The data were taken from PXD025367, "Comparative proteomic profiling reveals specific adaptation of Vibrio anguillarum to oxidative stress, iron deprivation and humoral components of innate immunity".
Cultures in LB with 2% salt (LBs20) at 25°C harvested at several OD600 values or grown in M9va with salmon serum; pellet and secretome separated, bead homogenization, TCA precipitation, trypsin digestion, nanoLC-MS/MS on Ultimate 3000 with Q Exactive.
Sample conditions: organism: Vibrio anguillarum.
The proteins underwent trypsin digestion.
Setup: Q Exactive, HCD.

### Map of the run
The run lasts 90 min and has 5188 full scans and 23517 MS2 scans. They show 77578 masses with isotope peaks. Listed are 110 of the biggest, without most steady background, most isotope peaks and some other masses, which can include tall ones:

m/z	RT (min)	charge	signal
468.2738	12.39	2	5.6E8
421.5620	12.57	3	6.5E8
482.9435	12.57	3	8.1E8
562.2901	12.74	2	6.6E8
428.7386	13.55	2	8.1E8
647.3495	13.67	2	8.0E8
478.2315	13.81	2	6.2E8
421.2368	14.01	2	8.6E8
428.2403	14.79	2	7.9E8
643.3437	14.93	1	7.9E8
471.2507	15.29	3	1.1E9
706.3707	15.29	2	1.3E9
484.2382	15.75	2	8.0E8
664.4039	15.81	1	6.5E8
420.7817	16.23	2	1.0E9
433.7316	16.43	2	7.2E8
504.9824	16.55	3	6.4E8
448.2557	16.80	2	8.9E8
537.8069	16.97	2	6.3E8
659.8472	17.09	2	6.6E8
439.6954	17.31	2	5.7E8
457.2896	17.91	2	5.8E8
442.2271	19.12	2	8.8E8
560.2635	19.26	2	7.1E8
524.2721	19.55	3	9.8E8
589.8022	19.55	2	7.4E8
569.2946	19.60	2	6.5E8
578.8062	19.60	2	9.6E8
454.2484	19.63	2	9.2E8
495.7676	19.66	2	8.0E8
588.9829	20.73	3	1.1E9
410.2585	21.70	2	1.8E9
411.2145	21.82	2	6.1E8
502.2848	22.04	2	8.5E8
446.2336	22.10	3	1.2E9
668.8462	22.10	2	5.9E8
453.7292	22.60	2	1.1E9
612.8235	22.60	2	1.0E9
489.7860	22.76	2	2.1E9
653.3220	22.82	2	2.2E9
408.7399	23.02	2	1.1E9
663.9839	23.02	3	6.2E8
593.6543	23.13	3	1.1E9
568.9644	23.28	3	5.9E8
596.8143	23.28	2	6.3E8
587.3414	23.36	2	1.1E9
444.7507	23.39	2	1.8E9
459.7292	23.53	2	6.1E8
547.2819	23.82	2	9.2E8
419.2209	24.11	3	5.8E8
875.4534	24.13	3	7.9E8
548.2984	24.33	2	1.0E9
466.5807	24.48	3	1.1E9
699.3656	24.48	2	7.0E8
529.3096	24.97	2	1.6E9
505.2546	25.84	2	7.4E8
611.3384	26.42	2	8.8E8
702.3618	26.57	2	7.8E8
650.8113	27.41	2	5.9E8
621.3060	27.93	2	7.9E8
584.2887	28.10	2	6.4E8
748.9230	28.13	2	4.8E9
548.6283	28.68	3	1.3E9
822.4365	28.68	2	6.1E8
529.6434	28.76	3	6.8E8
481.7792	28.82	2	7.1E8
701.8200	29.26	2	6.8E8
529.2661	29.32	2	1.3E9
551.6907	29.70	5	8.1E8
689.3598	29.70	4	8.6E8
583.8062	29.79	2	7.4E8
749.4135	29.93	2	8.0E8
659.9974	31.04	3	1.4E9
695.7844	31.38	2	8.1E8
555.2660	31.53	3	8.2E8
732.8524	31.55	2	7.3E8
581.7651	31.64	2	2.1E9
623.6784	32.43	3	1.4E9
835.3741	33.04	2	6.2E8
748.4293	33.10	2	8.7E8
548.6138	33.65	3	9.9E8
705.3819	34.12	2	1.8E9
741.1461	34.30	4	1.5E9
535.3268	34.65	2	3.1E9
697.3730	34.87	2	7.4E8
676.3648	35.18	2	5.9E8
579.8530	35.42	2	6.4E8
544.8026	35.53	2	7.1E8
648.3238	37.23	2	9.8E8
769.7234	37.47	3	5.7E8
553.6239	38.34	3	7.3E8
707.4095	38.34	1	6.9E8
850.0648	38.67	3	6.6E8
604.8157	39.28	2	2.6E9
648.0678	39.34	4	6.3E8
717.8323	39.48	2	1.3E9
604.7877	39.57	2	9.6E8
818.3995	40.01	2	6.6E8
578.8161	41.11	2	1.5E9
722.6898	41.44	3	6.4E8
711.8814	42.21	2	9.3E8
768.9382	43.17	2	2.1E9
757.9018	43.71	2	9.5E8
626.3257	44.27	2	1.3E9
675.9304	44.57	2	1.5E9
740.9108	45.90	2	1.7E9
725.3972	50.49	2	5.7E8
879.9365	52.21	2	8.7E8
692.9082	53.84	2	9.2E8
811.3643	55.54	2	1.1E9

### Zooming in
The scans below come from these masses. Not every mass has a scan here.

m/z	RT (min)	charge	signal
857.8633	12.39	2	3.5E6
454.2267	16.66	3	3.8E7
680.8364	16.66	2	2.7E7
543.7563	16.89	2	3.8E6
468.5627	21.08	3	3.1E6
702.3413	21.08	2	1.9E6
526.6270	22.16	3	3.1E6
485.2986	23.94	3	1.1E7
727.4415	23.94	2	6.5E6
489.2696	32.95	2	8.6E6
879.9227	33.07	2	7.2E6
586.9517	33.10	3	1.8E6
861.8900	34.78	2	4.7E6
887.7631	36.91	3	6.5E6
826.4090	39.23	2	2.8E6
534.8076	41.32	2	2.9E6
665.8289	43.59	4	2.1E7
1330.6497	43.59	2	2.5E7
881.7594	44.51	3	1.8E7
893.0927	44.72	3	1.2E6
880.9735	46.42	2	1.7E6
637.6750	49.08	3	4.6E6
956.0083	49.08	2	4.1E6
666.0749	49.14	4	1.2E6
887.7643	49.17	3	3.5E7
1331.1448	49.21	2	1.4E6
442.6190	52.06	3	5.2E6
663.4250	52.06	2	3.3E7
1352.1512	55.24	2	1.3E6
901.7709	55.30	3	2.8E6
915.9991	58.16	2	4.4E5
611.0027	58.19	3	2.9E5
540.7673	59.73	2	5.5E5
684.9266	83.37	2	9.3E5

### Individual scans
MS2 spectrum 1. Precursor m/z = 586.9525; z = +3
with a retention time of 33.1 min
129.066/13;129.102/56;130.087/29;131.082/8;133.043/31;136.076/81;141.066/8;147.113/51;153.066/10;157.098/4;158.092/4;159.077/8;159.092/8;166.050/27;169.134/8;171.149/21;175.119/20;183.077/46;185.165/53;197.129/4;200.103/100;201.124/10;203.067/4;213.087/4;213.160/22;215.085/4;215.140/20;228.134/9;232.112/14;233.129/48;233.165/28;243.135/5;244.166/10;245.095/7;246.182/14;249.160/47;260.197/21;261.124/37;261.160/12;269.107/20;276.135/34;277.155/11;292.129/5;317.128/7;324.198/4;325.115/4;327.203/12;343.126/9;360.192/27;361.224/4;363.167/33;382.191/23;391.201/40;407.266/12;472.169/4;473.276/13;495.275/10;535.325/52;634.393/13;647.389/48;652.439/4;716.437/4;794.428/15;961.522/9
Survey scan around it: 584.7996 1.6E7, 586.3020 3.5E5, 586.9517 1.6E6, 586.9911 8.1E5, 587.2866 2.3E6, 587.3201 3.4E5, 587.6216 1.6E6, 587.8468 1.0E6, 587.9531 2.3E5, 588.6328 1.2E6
Proposed sequence: AQYISDGTEC[+57.0215]VGAFLK
Confidence: 99%
Explained peaks:
* 200.103 = b2
* 136.076 = imm Y
* 129.102 = y1-H2O
* 535.325 = y5
* 147.113 = y1
* 183.077 = b2-NH3
* 276.135 = GAF internal
* 363.167 = b3
* 133.043 = imm C(cam)
* 130.087 = y1-NH3
* 260.197 = y2
* 794.428 = y7
* 634.393 = y6
* 407.266 = y3
* 228.134 = VGA internal
* 317.128 = C[+57.0215]VG internal

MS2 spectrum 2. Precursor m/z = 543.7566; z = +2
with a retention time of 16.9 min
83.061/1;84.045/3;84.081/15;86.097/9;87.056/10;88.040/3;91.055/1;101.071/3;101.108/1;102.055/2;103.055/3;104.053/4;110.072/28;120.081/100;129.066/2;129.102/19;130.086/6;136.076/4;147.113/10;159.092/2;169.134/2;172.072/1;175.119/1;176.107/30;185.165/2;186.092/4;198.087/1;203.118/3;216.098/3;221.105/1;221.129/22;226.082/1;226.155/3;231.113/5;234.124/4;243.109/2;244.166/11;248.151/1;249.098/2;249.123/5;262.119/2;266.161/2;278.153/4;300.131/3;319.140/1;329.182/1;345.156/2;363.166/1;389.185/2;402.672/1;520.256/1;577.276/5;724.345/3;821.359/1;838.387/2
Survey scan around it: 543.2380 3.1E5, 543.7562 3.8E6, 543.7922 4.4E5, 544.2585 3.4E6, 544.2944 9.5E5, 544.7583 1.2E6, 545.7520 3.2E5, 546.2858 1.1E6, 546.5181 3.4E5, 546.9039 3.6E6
Proposed sequence: FTNFGNQMK
Confidence: 99%
Explained peaks:
* 120.081 = imm F
* 221.129 = a2
* 129.102 = y1-H2O
* 84.081 = imm K-NH3
* 147.113 = y1
* 87.056 = imm N
* 130.086 = y1-NH3
* 577.276 = y5
* 231.113 = b2-H2O
* 249.123 = b2
* 234.124 = NF-CO internal
* 278.153 = y2
* 104.053 = imm M
* 101.071 = imm Q
* 216.098 = TN internal
* 84.045 = imm Q-NH3
* 724.345 = y6
* 300.131 = GNQ internal
* 838.387 = y7
* 389.185 = y3-NH3
* 345.156 = b3-H2O
* 262.119 = NF internal
* 243.109 = NQ internal
* 198.087 = TN-H2O internal
* 101.108 = imm K
* 363.166 = b3
* 319.140 = NFG internal
* 520.256 = y4
* 821.359 = y7-NH3
* 172.072 = GN internal

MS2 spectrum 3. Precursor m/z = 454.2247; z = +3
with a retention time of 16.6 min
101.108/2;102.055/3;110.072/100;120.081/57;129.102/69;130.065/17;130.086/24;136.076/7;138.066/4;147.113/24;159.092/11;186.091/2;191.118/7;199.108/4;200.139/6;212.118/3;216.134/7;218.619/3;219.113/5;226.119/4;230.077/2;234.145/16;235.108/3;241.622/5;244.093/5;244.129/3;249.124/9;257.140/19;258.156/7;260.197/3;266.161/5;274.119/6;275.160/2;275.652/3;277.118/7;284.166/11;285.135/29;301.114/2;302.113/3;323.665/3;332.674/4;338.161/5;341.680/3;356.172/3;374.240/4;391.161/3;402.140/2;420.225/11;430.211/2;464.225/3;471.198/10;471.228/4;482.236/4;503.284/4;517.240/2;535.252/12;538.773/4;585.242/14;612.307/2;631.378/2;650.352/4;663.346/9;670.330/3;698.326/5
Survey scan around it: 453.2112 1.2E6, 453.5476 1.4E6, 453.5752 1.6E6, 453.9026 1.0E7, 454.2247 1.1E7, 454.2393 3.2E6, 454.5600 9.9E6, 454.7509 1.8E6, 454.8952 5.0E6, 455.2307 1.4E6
Proposed sequence: HFADNIKDWSK
Confidence: 90%
Explained peaks:
* 110.072 = imm H
* 129.102 = y1-H2O
* 120.081 = imm F
* 285.135 = b2
* 147.113 = y1
* 130.086 = y1-NH3
* 257.140 = a2
* 234.145 = y2
* 585.242 = b5
* 535.252 = y4
* 159.092 = imm W
* 420.225 = y3
* 471.198 = b4
* 663.346 = y5
* 191.118 = FA-CO internal
* 216.134 = y2-H2O
* 274.119 = WS internal
* 219.113 = FA internal
* 698.326 = b6
* 338.161 = b3-H2O
* 538.773 = y9²⁺
* 471.228 = b8²⁺
* 302.113 = DW internal
* 323.665 = y5-NH3²⁺
* 356.172 = b3
* 670.330 = a6
* 244.129 = KD internal
* 517.240 = y4-H2O
* 301.114 = ADN internal
* 612.307 = y10²⁺
* 101.108 = imm K
* 430.211 = KDW internal
* 230.077 = DN internal
Likely interfering peptide: HKTDLNFENLK [z=3] - y2 260.197, b2 266.161, y3 374.240, b4 482.236, y4 503.284, y5 650.352

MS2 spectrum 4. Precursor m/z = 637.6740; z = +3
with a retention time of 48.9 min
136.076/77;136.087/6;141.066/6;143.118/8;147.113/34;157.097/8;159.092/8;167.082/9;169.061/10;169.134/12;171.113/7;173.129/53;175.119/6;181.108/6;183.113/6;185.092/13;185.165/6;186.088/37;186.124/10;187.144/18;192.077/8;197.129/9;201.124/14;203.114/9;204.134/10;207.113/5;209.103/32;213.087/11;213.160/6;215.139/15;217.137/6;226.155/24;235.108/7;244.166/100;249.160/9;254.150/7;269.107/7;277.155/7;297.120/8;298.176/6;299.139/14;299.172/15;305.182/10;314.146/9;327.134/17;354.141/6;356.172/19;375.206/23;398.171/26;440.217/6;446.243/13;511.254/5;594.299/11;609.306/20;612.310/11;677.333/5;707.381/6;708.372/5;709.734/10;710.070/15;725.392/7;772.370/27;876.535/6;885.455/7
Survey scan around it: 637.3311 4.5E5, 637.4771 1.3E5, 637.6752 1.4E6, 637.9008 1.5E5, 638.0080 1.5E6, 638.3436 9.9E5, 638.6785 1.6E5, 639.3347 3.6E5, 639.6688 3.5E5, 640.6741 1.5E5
Proposed sequence: GAGQGQLLVTTLYYAMPK
Confidence: 99%
Explained peaks:
* 244.166 = y2
* 136.076 = imm Y
* 173.129 = VT-CO internal
* 186.088 = b3
* 147.113 = y1
* 772.370 = y6
* 398.171 = YYA internal
* 226.155 = y2-H2O
* 375.206 = y3
* 609.306 = y5
* 187.144 = TL-CO internal
* 327.134 = YY internal
* 299.172 = GQL internal
* 215.139 = TL internal
* 201.124 = VT internal
* 299.139 = YY-CO internal
* 446.243 = y4
* 612.310 = b7
* 594.299 = b7-H2O
* 197.129 = TL-H2O internal
* 249.160 = LY-CO internal
* 314.146 = b4
* 297.120 = b4-NH3
* 725.392 = b8
* 277.155 = LY internal
* 235.108 = YA internal
* 885.455 = y7
* 185.165 = LV-CO internal
* 183.113 = VT-H2O internal
* 707.381 = b8-H2O
* 440.217 = LYY internal
* 213.160 = LV internal
* 354.141 = b5-NH3
* 207.113 = YA-CO internal
* 511.254 = LYYA internal
* 708.372 = b8-NH3

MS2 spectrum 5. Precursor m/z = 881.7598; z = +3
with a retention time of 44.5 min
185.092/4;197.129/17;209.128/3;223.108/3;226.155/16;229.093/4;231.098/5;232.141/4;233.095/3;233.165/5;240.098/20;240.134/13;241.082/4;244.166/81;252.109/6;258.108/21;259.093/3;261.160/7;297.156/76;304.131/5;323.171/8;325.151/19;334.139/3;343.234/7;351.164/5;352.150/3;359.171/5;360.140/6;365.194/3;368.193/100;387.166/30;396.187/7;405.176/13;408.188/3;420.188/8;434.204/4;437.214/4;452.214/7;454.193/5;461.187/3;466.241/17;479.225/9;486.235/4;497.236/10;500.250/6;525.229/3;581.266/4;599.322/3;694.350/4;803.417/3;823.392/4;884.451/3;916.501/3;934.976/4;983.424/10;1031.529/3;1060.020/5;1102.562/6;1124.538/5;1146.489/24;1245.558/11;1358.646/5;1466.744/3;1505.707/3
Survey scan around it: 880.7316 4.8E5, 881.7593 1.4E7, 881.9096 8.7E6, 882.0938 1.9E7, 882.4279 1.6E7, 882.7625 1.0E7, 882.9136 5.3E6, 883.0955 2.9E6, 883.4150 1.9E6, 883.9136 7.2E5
Proposed sequence: AGN[-17.0265]GLESYTMAVNHLADLTTEEVPK
Confidence: 35%
Explained peaks:
* 368.193 = a5
* 244.166 = y2
* 226.155 = y2-H2O
* 497.236 = a6
* 343.234 = y3
* 396.187 = b5
* 1102.562 = y10
* 1124.538 = y20²⁺
* 1060.020 = y19²⁺
* 934.976 = y17²⁺
* 525.229 = b6
* 803.417 = y7
* 884.451 = y16²⁺
* 1031.529 = y9
* 916.501 = y8
* 1466.744 = y13
* 599.322 = y11-H2O²⁺

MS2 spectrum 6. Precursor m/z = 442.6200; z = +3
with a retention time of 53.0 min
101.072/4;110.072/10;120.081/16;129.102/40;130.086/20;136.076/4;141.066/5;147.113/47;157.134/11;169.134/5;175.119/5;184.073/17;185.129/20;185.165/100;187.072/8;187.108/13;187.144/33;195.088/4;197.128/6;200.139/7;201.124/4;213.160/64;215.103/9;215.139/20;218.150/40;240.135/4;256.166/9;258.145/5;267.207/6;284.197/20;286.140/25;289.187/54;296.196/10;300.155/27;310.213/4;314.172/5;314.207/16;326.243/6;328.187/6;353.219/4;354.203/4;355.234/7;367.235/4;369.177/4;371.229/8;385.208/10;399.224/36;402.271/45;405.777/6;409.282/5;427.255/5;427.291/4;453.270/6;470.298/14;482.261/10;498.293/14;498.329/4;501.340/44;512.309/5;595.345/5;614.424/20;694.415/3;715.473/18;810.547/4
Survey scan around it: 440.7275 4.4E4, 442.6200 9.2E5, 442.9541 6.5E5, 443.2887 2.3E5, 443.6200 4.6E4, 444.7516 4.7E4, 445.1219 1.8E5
Proposed sequence: VLADVLTIVIAAK
Confidence: 99%
Explained peaks:
* 185.165 = a2
* 213.160 = b2
* 289.187 = y3
* 147.113 = y1
* 402.271 = y4
* 501.340 = y5
* 218.150 = y2
* 129.102 = y1-H2O
* 399.224 = b4
* 187.144 = LT-CO internal
* 300.155 = LAD internal
* 286.140 = ADV internal
* 215.139 = LT internal
* 284.197 = b3
* 130.086 = y1-NH3
* 185.129 = LA internal
* 614.424 = y6
* 715.473 = y7
* 314.207 = VLT internal
* 470.298 = a5
* 498.293 = b5
* 187.108 = DV-CO internal
* 157.134 = LA-CO internal
* 296.196 = VLT-H2O internal
* 215.103 = DV internal
* 256.166 = IAA internal
* 371.229 = a4
* 187.072 = AD internal
* 355.234 = VIAA internal
* 200.139 = y2-H2O
* 326.243 = IVI internal
* 328.187 = DVL internal
* 197.128 = LT-H2O internal
* 405.777 = y8-H2O²⁺
* 810.547 = y8-H2O
* 201.124 = y2-NH3
* 427.291 = VLTI internal
* 694.415 = b7-H2O

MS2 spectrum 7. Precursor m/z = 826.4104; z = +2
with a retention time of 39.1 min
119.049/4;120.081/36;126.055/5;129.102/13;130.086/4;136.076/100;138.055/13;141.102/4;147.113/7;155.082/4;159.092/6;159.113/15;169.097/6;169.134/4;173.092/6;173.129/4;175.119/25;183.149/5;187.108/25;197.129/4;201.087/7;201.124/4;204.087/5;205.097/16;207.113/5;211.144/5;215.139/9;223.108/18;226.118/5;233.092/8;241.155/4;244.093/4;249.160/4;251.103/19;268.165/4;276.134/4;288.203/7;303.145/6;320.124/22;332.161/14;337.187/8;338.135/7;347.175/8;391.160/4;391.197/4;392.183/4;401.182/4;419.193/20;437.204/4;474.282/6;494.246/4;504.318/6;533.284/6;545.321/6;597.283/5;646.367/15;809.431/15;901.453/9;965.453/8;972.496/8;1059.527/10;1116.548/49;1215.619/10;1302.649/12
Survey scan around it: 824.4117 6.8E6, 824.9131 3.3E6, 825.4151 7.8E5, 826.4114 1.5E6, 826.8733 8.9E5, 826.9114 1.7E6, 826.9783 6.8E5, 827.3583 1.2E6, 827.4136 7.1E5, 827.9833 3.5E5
Proposed sequence: VSYSVGSYYTAWIR
Confidence: 99%
Explained peaks:
* 136.076 = imm Y
* 1116.548 = y9
* 187.108 = b2
* 175.119 = y1
* 320.124 = SYS-H2O internal
* 419.193 = b4-H2O
* 251.103 = SY internal
* 223.108 = SY-CO internal
* 646.367 = y5
* 809.431 = y6
* 159.113 = a2
* 332.161 = b3-H2O
* 1302.649 = y11
* 1059.527 = y8
* 1215.619 = y10
* 972.496 = y7
* 233.092 = SY-H2O internal
* 338.135 = SYS internal
* 288.203 = y2
* 159.092 = imm W
* 545.321 = y4
* 173.092 = TA internal
* 169.097 = b2-H2O
* 474.282 = y3
* 155.082 = TA-H2O internal
* 437.204 = b4

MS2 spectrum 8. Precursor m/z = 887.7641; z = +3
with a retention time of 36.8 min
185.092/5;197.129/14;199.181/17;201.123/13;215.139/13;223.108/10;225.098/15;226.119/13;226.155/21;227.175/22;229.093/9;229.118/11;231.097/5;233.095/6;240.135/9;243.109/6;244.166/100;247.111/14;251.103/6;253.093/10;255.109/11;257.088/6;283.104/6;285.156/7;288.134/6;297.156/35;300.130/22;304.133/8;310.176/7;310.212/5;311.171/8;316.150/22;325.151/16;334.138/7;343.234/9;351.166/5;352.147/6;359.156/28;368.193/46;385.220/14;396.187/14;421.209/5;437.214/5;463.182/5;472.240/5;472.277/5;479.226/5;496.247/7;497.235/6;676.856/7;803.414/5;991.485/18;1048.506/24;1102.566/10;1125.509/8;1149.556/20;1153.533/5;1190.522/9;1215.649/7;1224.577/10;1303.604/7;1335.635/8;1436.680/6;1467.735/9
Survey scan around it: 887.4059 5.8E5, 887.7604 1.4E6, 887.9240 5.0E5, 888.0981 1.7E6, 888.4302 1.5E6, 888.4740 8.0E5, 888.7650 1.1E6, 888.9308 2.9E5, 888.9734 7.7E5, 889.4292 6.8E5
Proposed sequence: AGNGLESYTMAVN[+0.9840]HLADLTTEEVPK
Confidence: 85%
Explained peaks:
* 244.166 = y2
* 300.130 = b4
* 226.155 = y2-H2O
* 225.098 = b3-H2O
* 396.187 = b5-NH3
* 1102.566 = y10
* 229.093 = GNG internal
* 343.234 = y3
* 1467.735 = y13
* 304.133 = TMA internal
* 1215.649 = y11
* 285.156 = NGL internal
* 676.856 = y12²⁺
* 243.109 = b3
* 283.104 = b4-NH3
* 437.214 = N[+0.9840]HLA internal
* 803.414 = y7
* 472.277 = y4

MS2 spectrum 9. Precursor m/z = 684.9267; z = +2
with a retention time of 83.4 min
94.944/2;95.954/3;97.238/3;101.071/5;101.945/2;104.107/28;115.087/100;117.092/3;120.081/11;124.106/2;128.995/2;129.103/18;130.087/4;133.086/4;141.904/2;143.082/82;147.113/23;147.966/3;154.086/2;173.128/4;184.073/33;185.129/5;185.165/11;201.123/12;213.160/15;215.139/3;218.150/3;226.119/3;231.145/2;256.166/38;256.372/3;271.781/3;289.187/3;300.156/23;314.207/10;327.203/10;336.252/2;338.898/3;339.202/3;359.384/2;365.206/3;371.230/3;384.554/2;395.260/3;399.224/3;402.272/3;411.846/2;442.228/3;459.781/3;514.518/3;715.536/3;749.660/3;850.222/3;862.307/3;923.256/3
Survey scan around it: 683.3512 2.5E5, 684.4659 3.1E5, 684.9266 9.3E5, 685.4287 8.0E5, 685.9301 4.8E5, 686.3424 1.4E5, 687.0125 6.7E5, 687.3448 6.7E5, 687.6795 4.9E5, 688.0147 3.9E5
Against scan 6, the neutral mass is about 43.00 Da heavier. Shared peaks include scan 6's y1, y2, y3 and y4. Moved by the same mass: scan 6's b2 to 256.166, b3 to 327.203, b4 to 442.228.
Proposed sequence: [+43.0058]-VLADVLTIVIAAK
Confidence: 90%
Explained peaks:
* 115.087 = a1
* 143.082 = b1
* 256.166 = b2
* 147.113 = y1
* 300.156 = LAD internal
* 129.103 = y1-H2O
* 213.160 = VL internal
* 201.123 = y2-NH3
* 185.165 = VL-CO internal
* 314.207 = VLT internal
* 327.203 = b3
* 185.129 = LA internal
* 130.087 = y1-NH3
* 289.187 = y3
* 442.228 = b4
* 399.224 = LADV internal
* 402.272 = y4
* 218.150 = y2
* 215.139 = LT internal

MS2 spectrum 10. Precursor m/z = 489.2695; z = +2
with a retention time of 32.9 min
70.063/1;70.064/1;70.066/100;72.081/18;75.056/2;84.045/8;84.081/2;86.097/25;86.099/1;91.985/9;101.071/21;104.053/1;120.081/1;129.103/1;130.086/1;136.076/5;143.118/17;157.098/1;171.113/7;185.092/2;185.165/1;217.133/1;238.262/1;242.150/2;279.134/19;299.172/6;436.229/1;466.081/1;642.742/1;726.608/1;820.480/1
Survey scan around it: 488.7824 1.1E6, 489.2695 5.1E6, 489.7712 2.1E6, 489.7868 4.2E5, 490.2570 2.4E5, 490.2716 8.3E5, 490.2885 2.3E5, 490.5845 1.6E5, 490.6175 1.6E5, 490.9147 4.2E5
Proposed sequence: unidentified

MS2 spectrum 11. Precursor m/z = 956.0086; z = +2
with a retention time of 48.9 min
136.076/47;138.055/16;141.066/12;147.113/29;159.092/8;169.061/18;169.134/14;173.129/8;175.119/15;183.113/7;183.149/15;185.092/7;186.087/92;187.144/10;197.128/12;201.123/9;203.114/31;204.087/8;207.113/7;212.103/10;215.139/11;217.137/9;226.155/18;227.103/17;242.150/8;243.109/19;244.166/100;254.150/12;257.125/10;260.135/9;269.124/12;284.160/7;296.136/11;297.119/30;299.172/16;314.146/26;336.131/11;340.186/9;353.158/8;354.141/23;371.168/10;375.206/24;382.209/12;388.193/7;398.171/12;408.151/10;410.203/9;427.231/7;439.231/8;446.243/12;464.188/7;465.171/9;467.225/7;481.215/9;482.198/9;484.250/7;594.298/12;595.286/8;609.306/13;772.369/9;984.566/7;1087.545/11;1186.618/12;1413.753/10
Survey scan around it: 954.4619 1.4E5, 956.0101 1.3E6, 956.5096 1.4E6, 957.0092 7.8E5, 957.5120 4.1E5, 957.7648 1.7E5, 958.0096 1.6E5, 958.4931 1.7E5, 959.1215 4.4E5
The same neutral mass as scan 4, in a different charge state and at about the same time. Recurring here: that scan's b3, b4, y1, y2, y3, y4, y5 and y6.
Proposed sequence: GAGQGQLLVTTLYYAMPK
Confidence: 99%
Explained peaks:
* 244.166 = y2
* 186.087 = b3
* 136.076 = imm Y
* 297.119 = b4-NH3
* 147.113 = y1
* 314.146 = b4
* 375.206 = y3
* 354.141 = b5-NH3
* 243.109 = GQG internal
* 226.155 = y2-H2O
* 299.172 = GQL internal
* 609.306 = y5
* 197.128 = TL-H2O internal
* 398.171 = YYA internal
* 446.243 = y4
* 594.298 = b7-H2O
* 1186.618 = y10
* 296.136 = b4-H2O
* 215.139 = TL internal
* 1087.545 = y9
* 257.125 = AGQ internal
* 187.144 = TL-CO internal
* 371.168 = b5
* 772.369 = y6
* 481.215 = b6-H2O
* 482.198 = b6-NH3
* 201.123 = VT internal
* 173.129 = VT-CO internal
* 353.158 = b5-H2O
* 242.150 = QL internal
* 595.286 = b7-NH3
* 183.113 = VT-H2O internal
* 427.231 = QGQL internal

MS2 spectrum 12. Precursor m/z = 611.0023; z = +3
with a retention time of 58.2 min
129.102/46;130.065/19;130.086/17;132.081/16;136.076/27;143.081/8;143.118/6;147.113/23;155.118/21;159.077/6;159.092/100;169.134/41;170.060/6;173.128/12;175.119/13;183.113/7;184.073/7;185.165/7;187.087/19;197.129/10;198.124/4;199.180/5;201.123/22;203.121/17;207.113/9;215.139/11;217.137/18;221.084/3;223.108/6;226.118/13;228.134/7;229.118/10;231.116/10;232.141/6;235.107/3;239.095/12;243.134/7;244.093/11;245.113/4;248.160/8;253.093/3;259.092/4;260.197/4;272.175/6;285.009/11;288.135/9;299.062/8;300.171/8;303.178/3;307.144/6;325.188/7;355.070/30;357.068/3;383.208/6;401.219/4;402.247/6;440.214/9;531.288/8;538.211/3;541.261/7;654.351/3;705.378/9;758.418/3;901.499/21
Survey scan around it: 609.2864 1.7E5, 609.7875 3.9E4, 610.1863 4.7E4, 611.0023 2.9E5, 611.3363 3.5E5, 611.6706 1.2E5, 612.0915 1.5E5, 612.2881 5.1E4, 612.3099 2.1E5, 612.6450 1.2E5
Proposed sequence: VMLTWLWPVQDTITK
Confidence: 90%
Explained peaks:
* 159.092 = imm W
* 129.102 = y1-H2O
* 147.113 = y1
* 901.499 = y8
* 203.121 = a2
* 130.086 = y1-NH3
* 231.116 = b2
* 440.214 = PVQD internal
* 705.378 = y6
* 248.160 = y2
* 325.188 = PVQ internal
* 541.261 = PVQDT internal
* 383.208 = WPV internal
* 401.219 = LTW internal

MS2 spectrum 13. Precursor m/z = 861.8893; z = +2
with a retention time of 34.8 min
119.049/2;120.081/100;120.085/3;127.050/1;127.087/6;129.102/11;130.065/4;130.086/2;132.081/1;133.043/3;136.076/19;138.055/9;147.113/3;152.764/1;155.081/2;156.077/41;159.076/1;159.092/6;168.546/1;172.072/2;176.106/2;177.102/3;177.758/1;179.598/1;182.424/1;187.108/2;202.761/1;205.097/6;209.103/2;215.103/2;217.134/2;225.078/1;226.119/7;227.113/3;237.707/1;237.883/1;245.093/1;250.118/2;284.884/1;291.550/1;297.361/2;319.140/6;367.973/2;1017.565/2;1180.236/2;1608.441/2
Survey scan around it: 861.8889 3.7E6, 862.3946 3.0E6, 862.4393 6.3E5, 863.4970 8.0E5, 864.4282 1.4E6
Proposed sequence: unassigned

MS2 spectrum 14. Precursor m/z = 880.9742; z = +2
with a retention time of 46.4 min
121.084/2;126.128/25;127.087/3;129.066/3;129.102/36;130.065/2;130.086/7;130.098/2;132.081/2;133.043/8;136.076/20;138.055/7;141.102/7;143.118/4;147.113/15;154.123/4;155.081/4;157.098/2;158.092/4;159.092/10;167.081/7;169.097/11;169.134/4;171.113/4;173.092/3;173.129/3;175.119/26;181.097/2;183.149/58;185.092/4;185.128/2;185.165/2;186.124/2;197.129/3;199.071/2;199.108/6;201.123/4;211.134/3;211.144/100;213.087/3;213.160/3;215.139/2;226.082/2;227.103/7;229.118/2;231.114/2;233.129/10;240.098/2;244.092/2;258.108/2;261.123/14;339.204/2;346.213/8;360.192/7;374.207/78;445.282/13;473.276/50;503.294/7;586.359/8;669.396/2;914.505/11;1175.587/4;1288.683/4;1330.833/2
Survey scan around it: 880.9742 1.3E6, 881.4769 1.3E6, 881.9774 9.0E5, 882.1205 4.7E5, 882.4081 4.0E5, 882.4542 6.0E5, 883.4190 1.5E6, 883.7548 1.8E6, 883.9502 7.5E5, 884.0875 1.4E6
Proposed sequence: unknown

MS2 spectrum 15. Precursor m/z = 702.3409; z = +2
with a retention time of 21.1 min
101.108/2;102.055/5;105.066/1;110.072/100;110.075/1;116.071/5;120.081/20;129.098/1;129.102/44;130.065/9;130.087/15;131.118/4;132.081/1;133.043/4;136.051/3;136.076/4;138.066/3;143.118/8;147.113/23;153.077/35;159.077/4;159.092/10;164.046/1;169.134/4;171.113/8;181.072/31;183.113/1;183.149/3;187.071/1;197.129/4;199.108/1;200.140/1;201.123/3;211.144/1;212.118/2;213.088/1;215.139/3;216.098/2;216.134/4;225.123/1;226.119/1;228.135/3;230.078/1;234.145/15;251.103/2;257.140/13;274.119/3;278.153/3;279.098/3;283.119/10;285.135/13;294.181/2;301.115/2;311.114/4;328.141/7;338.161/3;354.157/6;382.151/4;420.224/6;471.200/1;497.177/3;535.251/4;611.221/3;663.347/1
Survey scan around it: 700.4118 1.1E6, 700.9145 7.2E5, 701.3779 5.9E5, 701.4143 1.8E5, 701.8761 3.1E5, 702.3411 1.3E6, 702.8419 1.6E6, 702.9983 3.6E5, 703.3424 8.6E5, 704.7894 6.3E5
Relative to scan 3, the neutral mass is about 43.01 Da heavier. The peaks in common include that scan's y1, y2, y3, y4 and y5. Moved by the same mass: scan 3's b2 to 328.141.
Proposed sequence: [+43.0058]-HFADNIKDWSK
Confidence: 90%
Explained peaks:
* 110.072 = imm H
* 129.102 = y1-H2O
* 153.077 = a1
* 181.072 = b1
* 147.113 = y1
* 120.081 = imm F
* 234.145 = y2
* 130.087 = y1-NH3
* 159.092 = imm W
* 328.141 = b2
* 420.224 = y3
* 216.134 = y2-H2O
* 159.077 = AD-CO internal
* 535.251 = y4
* 274.119 = WS internal
* 611.221 = b5-NH3
* 228.135 = NI internal
* 101.108 = imm K
* 301.115 = ADN internal
* 200.140 = NI-CO internal
* 663.347 = y5
* 230.078 = DN internal
* 187.071 = AD internal

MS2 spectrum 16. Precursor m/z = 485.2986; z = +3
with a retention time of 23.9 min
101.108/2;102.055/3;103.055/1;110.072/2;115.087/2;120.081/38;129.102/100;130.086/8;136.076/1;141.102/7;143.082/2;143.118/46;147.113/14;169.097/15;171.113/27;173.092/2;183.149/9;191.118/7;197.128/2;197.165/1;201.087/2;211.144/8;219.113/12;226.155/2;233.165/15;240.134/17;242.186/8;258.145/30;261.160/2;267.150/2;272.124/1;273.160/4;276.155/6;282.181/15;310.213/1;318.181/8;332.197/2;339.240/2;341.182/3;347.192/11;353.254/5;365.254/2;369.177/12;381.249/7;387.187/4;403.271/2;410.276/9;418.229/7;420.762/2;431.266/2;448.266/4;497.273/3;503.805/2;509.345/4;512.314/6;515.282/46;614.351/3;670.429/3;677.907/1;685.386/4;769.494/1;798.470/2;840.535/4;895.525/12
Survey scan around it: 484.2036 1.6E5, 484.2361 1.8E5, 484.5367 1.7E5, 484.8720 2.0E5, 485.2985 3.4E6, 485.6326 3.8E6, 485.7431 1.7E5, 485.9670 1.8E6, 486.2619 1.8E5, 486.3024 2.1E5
Proposed sequence: VAFIKPLAVPAAEK
Confidence: 99%
Explained peaks:
* 129.102 = y1-H2O
* 515.282 = y5
* 143.118 = a2
* 120.081 = imm F
* 258.145 = y5²⁺
* 171.113 = b2
* 240.134 = PAA internal
* 282.181 = PLA internal
* 233.165 = FI-CO internal
* 169.097 = PA internal
* 147.113 = y1
* 369.177 = PAAE internal
* 895.525 = y9
* 219.113 = AF internal
* 347.192 = y3
* 410.276 = KPLA internal
* 183.149 = PL-CO internal
* 130.086 = y1-NH3
* 242.186 = IK internal
* 318.181 = b3
* 211.144 = PL internal
* 418.229 = y4
* 381.249 = PLAV internal
* 141.102 = PA-CO internal
* 191.118 = AF-CO internal
* 512.314 = y10²⁺
* 276.155 = y2
* 448.266 = y9²⁺
* 840.535 = b8
* 685.386 = y7
* 614.351 = y6
* 497.273 = y5-H2O
* 102.055 = imm E
* 261.160 = FI internal
* 201.087 = AE internal
* 115.087 = AA-CO internal
* 173.092 = AE-CO internal
* 403.271 = a4
* 332.197 = AFI internal
* 143.082 = AA internal
* 339.240 = IKP internal
* 197.128 = VP internal
* 798.470 = y8
* 503.805 = y10-NH3²⁺
* 431.266 = b4
* 226.155 = KP internal
* 101.108 = imm K
* 677.907 = y13²⁺
* 272.124 = AAE internal
* 769.494 = b7

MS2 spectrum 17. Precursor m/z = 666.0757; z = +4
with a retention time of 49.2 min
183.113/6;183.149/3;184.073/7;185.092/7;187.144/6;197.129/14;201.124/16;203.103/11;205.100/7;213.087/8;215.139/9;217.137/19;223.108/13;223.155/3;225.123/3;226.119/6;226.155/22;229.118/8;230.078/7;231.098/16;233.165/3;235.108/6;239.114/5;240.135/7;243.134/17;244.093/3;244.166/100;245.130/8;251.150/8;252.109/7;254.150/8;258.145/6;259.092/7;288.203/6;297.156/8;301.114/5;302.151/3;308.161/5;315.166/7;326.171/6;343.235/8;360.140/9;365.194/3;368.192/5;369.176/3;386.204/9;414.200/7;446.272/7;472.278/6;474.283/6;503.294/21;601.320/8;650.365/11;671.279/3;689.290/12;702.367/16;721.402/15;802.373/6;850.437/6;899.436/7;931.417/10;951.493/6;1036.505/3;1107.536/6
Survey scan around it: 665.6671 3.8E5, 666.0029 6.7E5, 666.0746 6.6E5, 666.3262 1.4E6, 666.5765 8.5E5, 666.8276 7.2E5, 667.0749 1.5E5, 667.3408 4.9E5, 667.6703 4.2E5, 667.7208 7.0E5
The same neutral mass as scan 8, at another charge, but 12 min later. A modification may sit on another residue here, which would move the fragments between the two sites. Shared peaks include that scan's y2, y3 and y4.
Proposed sequence: AGN[+0.9840]GLESYTMAVNHLADLTTEEVPK
Confidence: 85%
Explained peaks:
* 244.166 = y2
* 226.155 = y2-H2O
* 702.367 = y6
* 386.204 = a5
* 360.140 = TEE internal
* 343.235 = y3
* 601.320 = y5
* 230.078 = GN[+0.9840]G internal
* 414.200 = b5
* 472.278 = y4
* 326.171 = EVP internal
* 301.114 = b4
* 308.161 = EVP-H2O internal
* 244.093 = b3
* 365.194 = NHL internal
* 302.151 = MAV internal

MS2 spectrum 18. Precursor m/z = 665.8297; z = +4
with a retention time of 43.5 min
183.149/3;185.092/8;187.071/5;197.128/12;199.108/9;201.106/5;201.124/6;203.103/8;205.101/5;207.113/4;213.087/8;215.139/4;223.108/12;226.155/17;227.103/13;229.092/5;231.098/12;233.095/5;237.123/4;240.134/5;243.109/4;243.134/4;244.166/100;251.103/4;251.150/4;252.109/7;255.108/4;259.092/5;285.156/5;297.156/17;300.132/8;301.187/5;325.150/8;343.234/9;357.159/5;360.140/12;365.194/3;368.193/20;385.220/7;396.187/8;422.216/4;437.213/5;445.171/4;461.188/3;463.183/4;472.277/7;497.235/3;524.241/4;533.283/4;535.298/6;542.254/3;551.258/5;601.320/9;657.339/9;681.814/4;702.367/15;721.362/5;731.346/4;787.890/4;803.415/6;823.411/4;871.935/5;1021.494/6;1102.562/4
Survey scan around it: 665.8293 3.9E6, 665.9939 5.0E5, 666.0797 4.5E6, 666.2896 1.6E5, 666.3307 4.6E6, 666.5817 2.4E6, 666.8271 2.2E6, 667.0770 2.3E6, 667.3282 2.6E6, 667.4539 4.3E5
Compared with scan 8, the neutral mass is about 0.98 Da lighter. Recurring here: that scan's b3, b4, y2, y3, y4, y7 and y10.
Proposed sequence: AGNGLESYTMAVNHLADLTTEEVPK
Confidence: 90%
Explained peaks:
* 244.166 = y2
* 226.155 = y2-H2O
* 702.367 = y6
* 360.140 = TEE internal
* 601.320 = y5
* 343.234 = y3
* 396.187 = b5-NH3
* 300.132 = b4
* 472.277 = y4
* 803.415 = y7
* 1021.494 = b20-H2O²⁺
* 229.092 = GNG internal
* 285.156 = NGL internal
* 437.213 = HLAD internal
* 422.216 = AVNH internal
* 243.109 = b3
* 1102.562 = y10
* 524.241 = b6-H2O
* 365.194 = NHL internal
* 542.254 = b6
* 461.188 = TTEE internal

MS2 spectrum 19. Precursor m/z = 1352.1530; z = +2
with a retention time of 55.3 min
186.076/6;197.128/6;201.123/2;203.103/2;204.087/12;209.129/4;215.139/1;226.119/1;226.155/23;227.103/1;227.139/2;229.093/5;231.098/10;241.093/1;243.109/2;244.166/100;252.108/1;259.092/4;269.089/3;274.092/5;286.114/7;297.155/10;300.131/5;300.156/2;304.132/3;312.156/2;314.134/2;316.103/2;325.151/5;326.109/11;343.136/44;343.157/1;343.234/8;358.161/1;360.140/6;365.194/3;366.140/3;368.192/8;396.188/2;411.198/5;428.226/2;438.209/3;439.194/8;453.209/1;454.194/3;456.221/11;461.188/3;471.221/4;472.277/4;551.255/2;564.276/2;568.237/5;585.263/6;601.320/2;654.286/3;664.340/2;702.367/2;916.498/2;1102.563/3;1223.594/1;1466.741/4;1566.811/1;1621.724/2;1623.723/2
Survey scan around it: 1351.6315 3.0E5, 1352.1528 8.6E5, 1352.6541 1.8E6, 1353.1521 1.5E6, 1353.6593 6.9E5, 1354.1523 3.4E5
Relative to scan 18, the neutral mass is about 43.00 Da heavier. Shared peaks include scan 18's y2, y3, y4, y5, y6 and y10. Shifted by that mass: that scan's b3 to 286.114, b4 to 343.136, b6 to 585.263.
Proposed sequence: [+43.0058]-AGNGLESYTMAVNHLADLTTEEVPK
Confidence: 85%
Explained peaks:
* 244.166 = y2
* 343.136 = b4
* 226.155 = y2-H2O
* 326.109 = b4-NH3
* 456.221 = b5
* 231.098 = TE internal
* 343.234 = y3
* 439.194 = b5-NH3
* 286.114 = b3
* 360.140 = TEE internal
* 585.263 = b6
* 197.128 = VP internal
* 229.093 = GNG internal
* 568.237 = b6-NH3
* 259.092 = EE internal
* 472.277 = y4
* 1466.741 = y13
* 461.188 = TTEE internal
* 654.286 = b7-H2O
* 438.209 = b5-H2O
* 269.089 = b3-NH3
* 304.132 = TMA internal
* 365.194 = NHL internal
* 1102.563 = y10
* 916.498 = y8
* 300.156 = GLE internal
* 702.367 = y6
* 601.320 = y5
* 203.103 = TT internal
* 227.139 = y2-NH3
* 428.226 = a5
* 252.108 = NH internal
* 215.139 = LT internal
* 358.161 = EEV internal

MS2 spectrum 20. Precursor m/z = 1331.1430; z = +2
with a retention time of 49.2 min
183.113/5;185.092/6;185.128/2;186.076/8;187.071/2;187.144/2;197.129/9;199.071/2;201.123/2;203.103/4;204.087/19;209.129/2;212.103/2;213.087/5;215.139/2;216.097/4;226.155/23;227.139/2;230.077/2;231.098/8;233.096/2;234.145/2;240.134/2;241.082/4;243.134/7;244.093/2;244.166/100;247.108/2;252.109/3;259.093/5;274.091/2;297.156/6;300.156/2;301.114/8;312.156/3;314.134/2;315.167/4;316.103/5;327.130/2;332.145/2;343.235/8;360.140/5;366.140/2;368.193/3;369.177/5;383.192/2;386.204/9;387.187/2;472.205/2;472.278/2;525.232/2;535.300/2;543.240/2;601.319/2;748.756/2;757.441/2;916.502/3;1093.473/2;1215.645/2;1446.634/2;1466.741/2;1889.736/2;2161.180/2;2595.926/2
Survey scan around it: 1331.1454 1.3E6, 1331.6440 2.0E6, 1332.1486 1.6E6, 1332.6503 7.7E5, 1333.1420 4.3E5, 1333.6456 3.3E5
The same neutral mass as scan 8, at another charge, but 12 min later. A modification may sit on another residue here, which would move the fragments between the two sites. Shared peaks include that scan's y2, y3, y4 and y11.
Proposed sequence: AGN[+0.9840]GLESYTMAVNHLADLTTEEVPK
Confidence: 85%
Explained peaks:
* 244.166 = y2
* 226.155 = y2-H2O
* 197.129 = VP internal
* 343.235 = y3
* 301.114 = b4
* 231.098 = TE internal
* 243.134 = LE internal
* 185.092 = TT-H2O internal
* 259.093 = EE internal
* 213.087 = TE-H2O internal
* 360.140 = TEE internal
* 203.103 = TT internal
* 216.097 = a3
* 241.082 = EE-H2O internal
* 916.502 = y8
* 252.109 = NH internal
* 230.077 = GN[+0.9840]G internal
* 314.134 = TTE-H2O internal
* 601.319 = y5
* 244.093 = b3
* 187.071 = AD internal
* 543.240 = b6
* 227.139 = y2-NH3
* 472.278 = y4
* 300.156 = GLE internal
* 233.096 = TM internal
* 387.187 = GLES internal
* 215.139 = LT internal
* 332.145 = TTE internal
* 525.232 = b6-H2O
* 185.128 = LA internal
* 1446.634 = b14
* 1466.741 = y13
* 1215.645 = y11
* 187.144 = LT-CO internal

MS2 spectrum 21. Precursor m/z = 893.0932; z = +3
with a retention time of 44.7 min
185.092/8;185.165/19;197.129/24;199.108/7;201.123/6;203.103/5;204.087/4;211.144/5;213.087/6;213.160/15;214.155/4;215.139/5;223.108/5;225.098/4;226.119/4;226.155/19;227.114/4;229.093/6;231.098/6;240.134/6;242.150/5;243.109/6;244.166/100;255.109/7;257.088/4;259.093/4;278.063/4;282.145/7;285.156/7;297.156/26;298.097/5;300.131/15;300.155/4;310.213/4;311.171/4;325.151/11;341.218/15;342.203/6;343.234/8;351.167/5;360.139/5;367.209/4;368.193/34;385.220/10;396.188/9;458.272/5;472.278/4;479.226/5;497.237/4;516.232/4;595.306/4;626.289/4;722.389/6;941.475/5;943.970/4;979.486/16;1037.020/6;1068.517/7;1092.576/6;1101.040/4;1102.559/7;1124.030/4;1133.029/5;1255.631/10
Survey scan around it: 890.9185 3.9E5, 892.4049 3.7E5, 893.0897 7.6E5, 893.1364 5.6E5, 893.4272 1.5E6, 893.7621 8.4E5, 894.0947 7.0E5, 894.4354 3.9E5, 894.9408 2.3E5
Relative to scan 17, the neutral mass is about 15.98 Da heavier. Recurring here: that scan's y2, y3 and y4.
Proposed sequence: AGNGLESYTM[+15.9949]AVN[+0.9840]HLADLTTEEVPK
Confidence: 80%
Explained peaks:
* 244.166 = y2
* 226.155 = y2-H2O
* 300.131 = b4
* 396.188 = b5-NH3
* 343.234 = y3
* 282.145 = GLE-H2O internal
* 285.156 = NGL internal
* 1068.517 = y19²⁺
* 1102.559 = y10
* 243.109 = b3
* 229.093 = GNG internal
* 360.139 = TEE internal
* 1133.029 = y20²⁺
* 1101.040 = y20-CH4SO²⁺
* 300.155 = GLE internal
* 1124.030 = y20-H2O²⁺
* 472.278 = y4
* 225.098 = b3-H2O

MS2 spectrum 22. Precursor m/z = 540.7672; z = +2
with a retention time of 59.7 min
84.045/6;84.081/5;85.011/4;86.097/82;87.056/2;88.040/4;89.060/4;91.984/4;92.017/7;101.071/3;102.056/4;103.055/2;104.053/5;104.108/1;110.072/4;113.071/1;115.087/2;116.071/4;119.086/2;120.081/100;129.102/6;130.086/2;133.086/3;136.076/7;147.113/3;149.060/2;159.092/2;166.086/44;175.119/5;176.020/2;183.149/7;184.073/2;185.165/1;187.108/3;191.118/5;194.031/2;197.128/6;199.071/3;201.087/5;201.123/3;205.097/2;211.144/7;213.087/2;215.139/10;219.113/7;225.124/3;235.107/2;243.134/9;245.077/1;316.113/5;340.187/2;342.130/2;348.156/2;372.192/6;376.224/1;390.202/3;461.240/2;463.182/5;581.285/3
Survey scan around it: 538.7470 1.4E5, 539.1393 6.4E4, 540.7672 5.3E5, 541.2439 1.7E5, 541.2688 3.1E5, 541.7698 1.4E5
Proposed sequence: ELFAEDPLF
Confidence: 90%
Explained peaks:
* 120.081 = imm F
* 86.097 = imm L/I
* 166.086 = y1
* 215.139 = a2
* 243.134 = b2
* 211.144 = PL internal
* 183.149 = PL-CO internal
* 219.113 = FA internal
* 372.192 = b3-H2O
* 84.045 = imm E-H2O
* 201.087 = AE internal
* 316.113 = AED internal
* 463.182 = FAED internal
* 191.118 = FA-CO internal
* 88.040 = imm D
* 102.056 = a1
* 390.202 = b3
* 225.124 = b2-H2O
* 348.156 = FAE internal
* 342.130 = EDP internal
* 213.087 = DP internal
* 461.240 = b4
* 245.077 = ED internal
* 376.224 = y3

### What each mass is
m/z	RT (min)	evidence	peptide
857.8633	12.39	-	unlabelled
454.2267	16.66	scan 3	HFADNIKDWSK
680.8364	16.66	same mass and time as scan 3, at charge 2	HFADNIKDWSK
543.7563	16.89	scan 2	FTNFGNQMK
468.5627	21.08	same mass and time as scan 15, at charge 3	[+43.0058]-HFADNIKDWSK
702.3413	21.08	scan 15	[+43.0058]-HFADNIKDWSK
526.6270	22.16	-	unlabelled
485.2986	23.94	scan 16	VAFIKPLAVPAAEK
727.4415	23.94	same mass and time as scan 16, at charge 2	VAFIKPLAVPAAEK
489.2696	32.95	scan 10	unlabelled
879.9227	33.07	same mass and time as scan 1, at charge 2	AQYISDGTEC[+57.0215]VGAFLK
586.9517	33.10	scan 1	AQYISDGTEC[+57.0215]VGAFLK
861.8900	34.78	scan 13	unlabelled
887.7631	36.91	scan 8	AGNGLESYTMAVN[+0.9840]HLADLTTEEVPK
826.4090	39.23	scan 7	VSYSVGSYYTAWIR
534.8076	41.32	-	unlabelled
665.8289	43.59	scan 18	AGNGLESYTMAVNHLADLTTEEVPK
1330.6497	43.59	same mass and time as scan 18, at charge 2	AGNGLESYTMAVNHLADLTTEEVPK
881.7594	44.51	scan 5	AGN[-17.0265]GLESYTMAVNHLADLTTEEVPK (only a guess)
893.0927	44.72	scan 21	AGNGLESYTM[+15.9949]AVN[+0.9840]HLADLTTEEVPK (uncertain)
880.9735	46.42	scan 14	unlabelled
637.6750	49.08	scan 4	GAGQGQLLVTTLYYAMPK
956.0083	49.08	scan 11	GAGQGQLLVTTLYYAMPK
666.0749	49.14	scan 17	AGN[+0.9840]GLESYTMAVNHLADLTTEEVPK
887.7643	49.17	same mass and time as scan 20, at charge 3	AGN[+0.9840]GLESYTMAVNHLADLTTEEVPK
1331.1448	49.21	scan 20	AGN[+0.9840]GLESYTMAVNHLADLTTEEVPK
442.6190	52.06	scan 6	VLADVLTIVIAAK
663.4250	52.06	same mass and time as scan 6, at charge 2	VLADVLTIVIAAK
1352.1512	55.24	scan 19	[+43.0058]-AGNGLESYTMAVNHLADLTTEEVPK
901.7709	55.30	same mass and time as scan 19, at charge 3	[+43.0058]-AGNGLESYTMAVNHLADLTTEEVPK
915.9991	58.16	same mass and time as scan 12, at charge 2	VMLTWLWPVQDTITK
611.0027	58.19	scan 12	VMLTWLWPVQDTITK
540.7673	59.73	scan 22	ELFAEDPLF
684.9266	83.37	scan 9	[+43.0058]-VLADVLTIVIAAK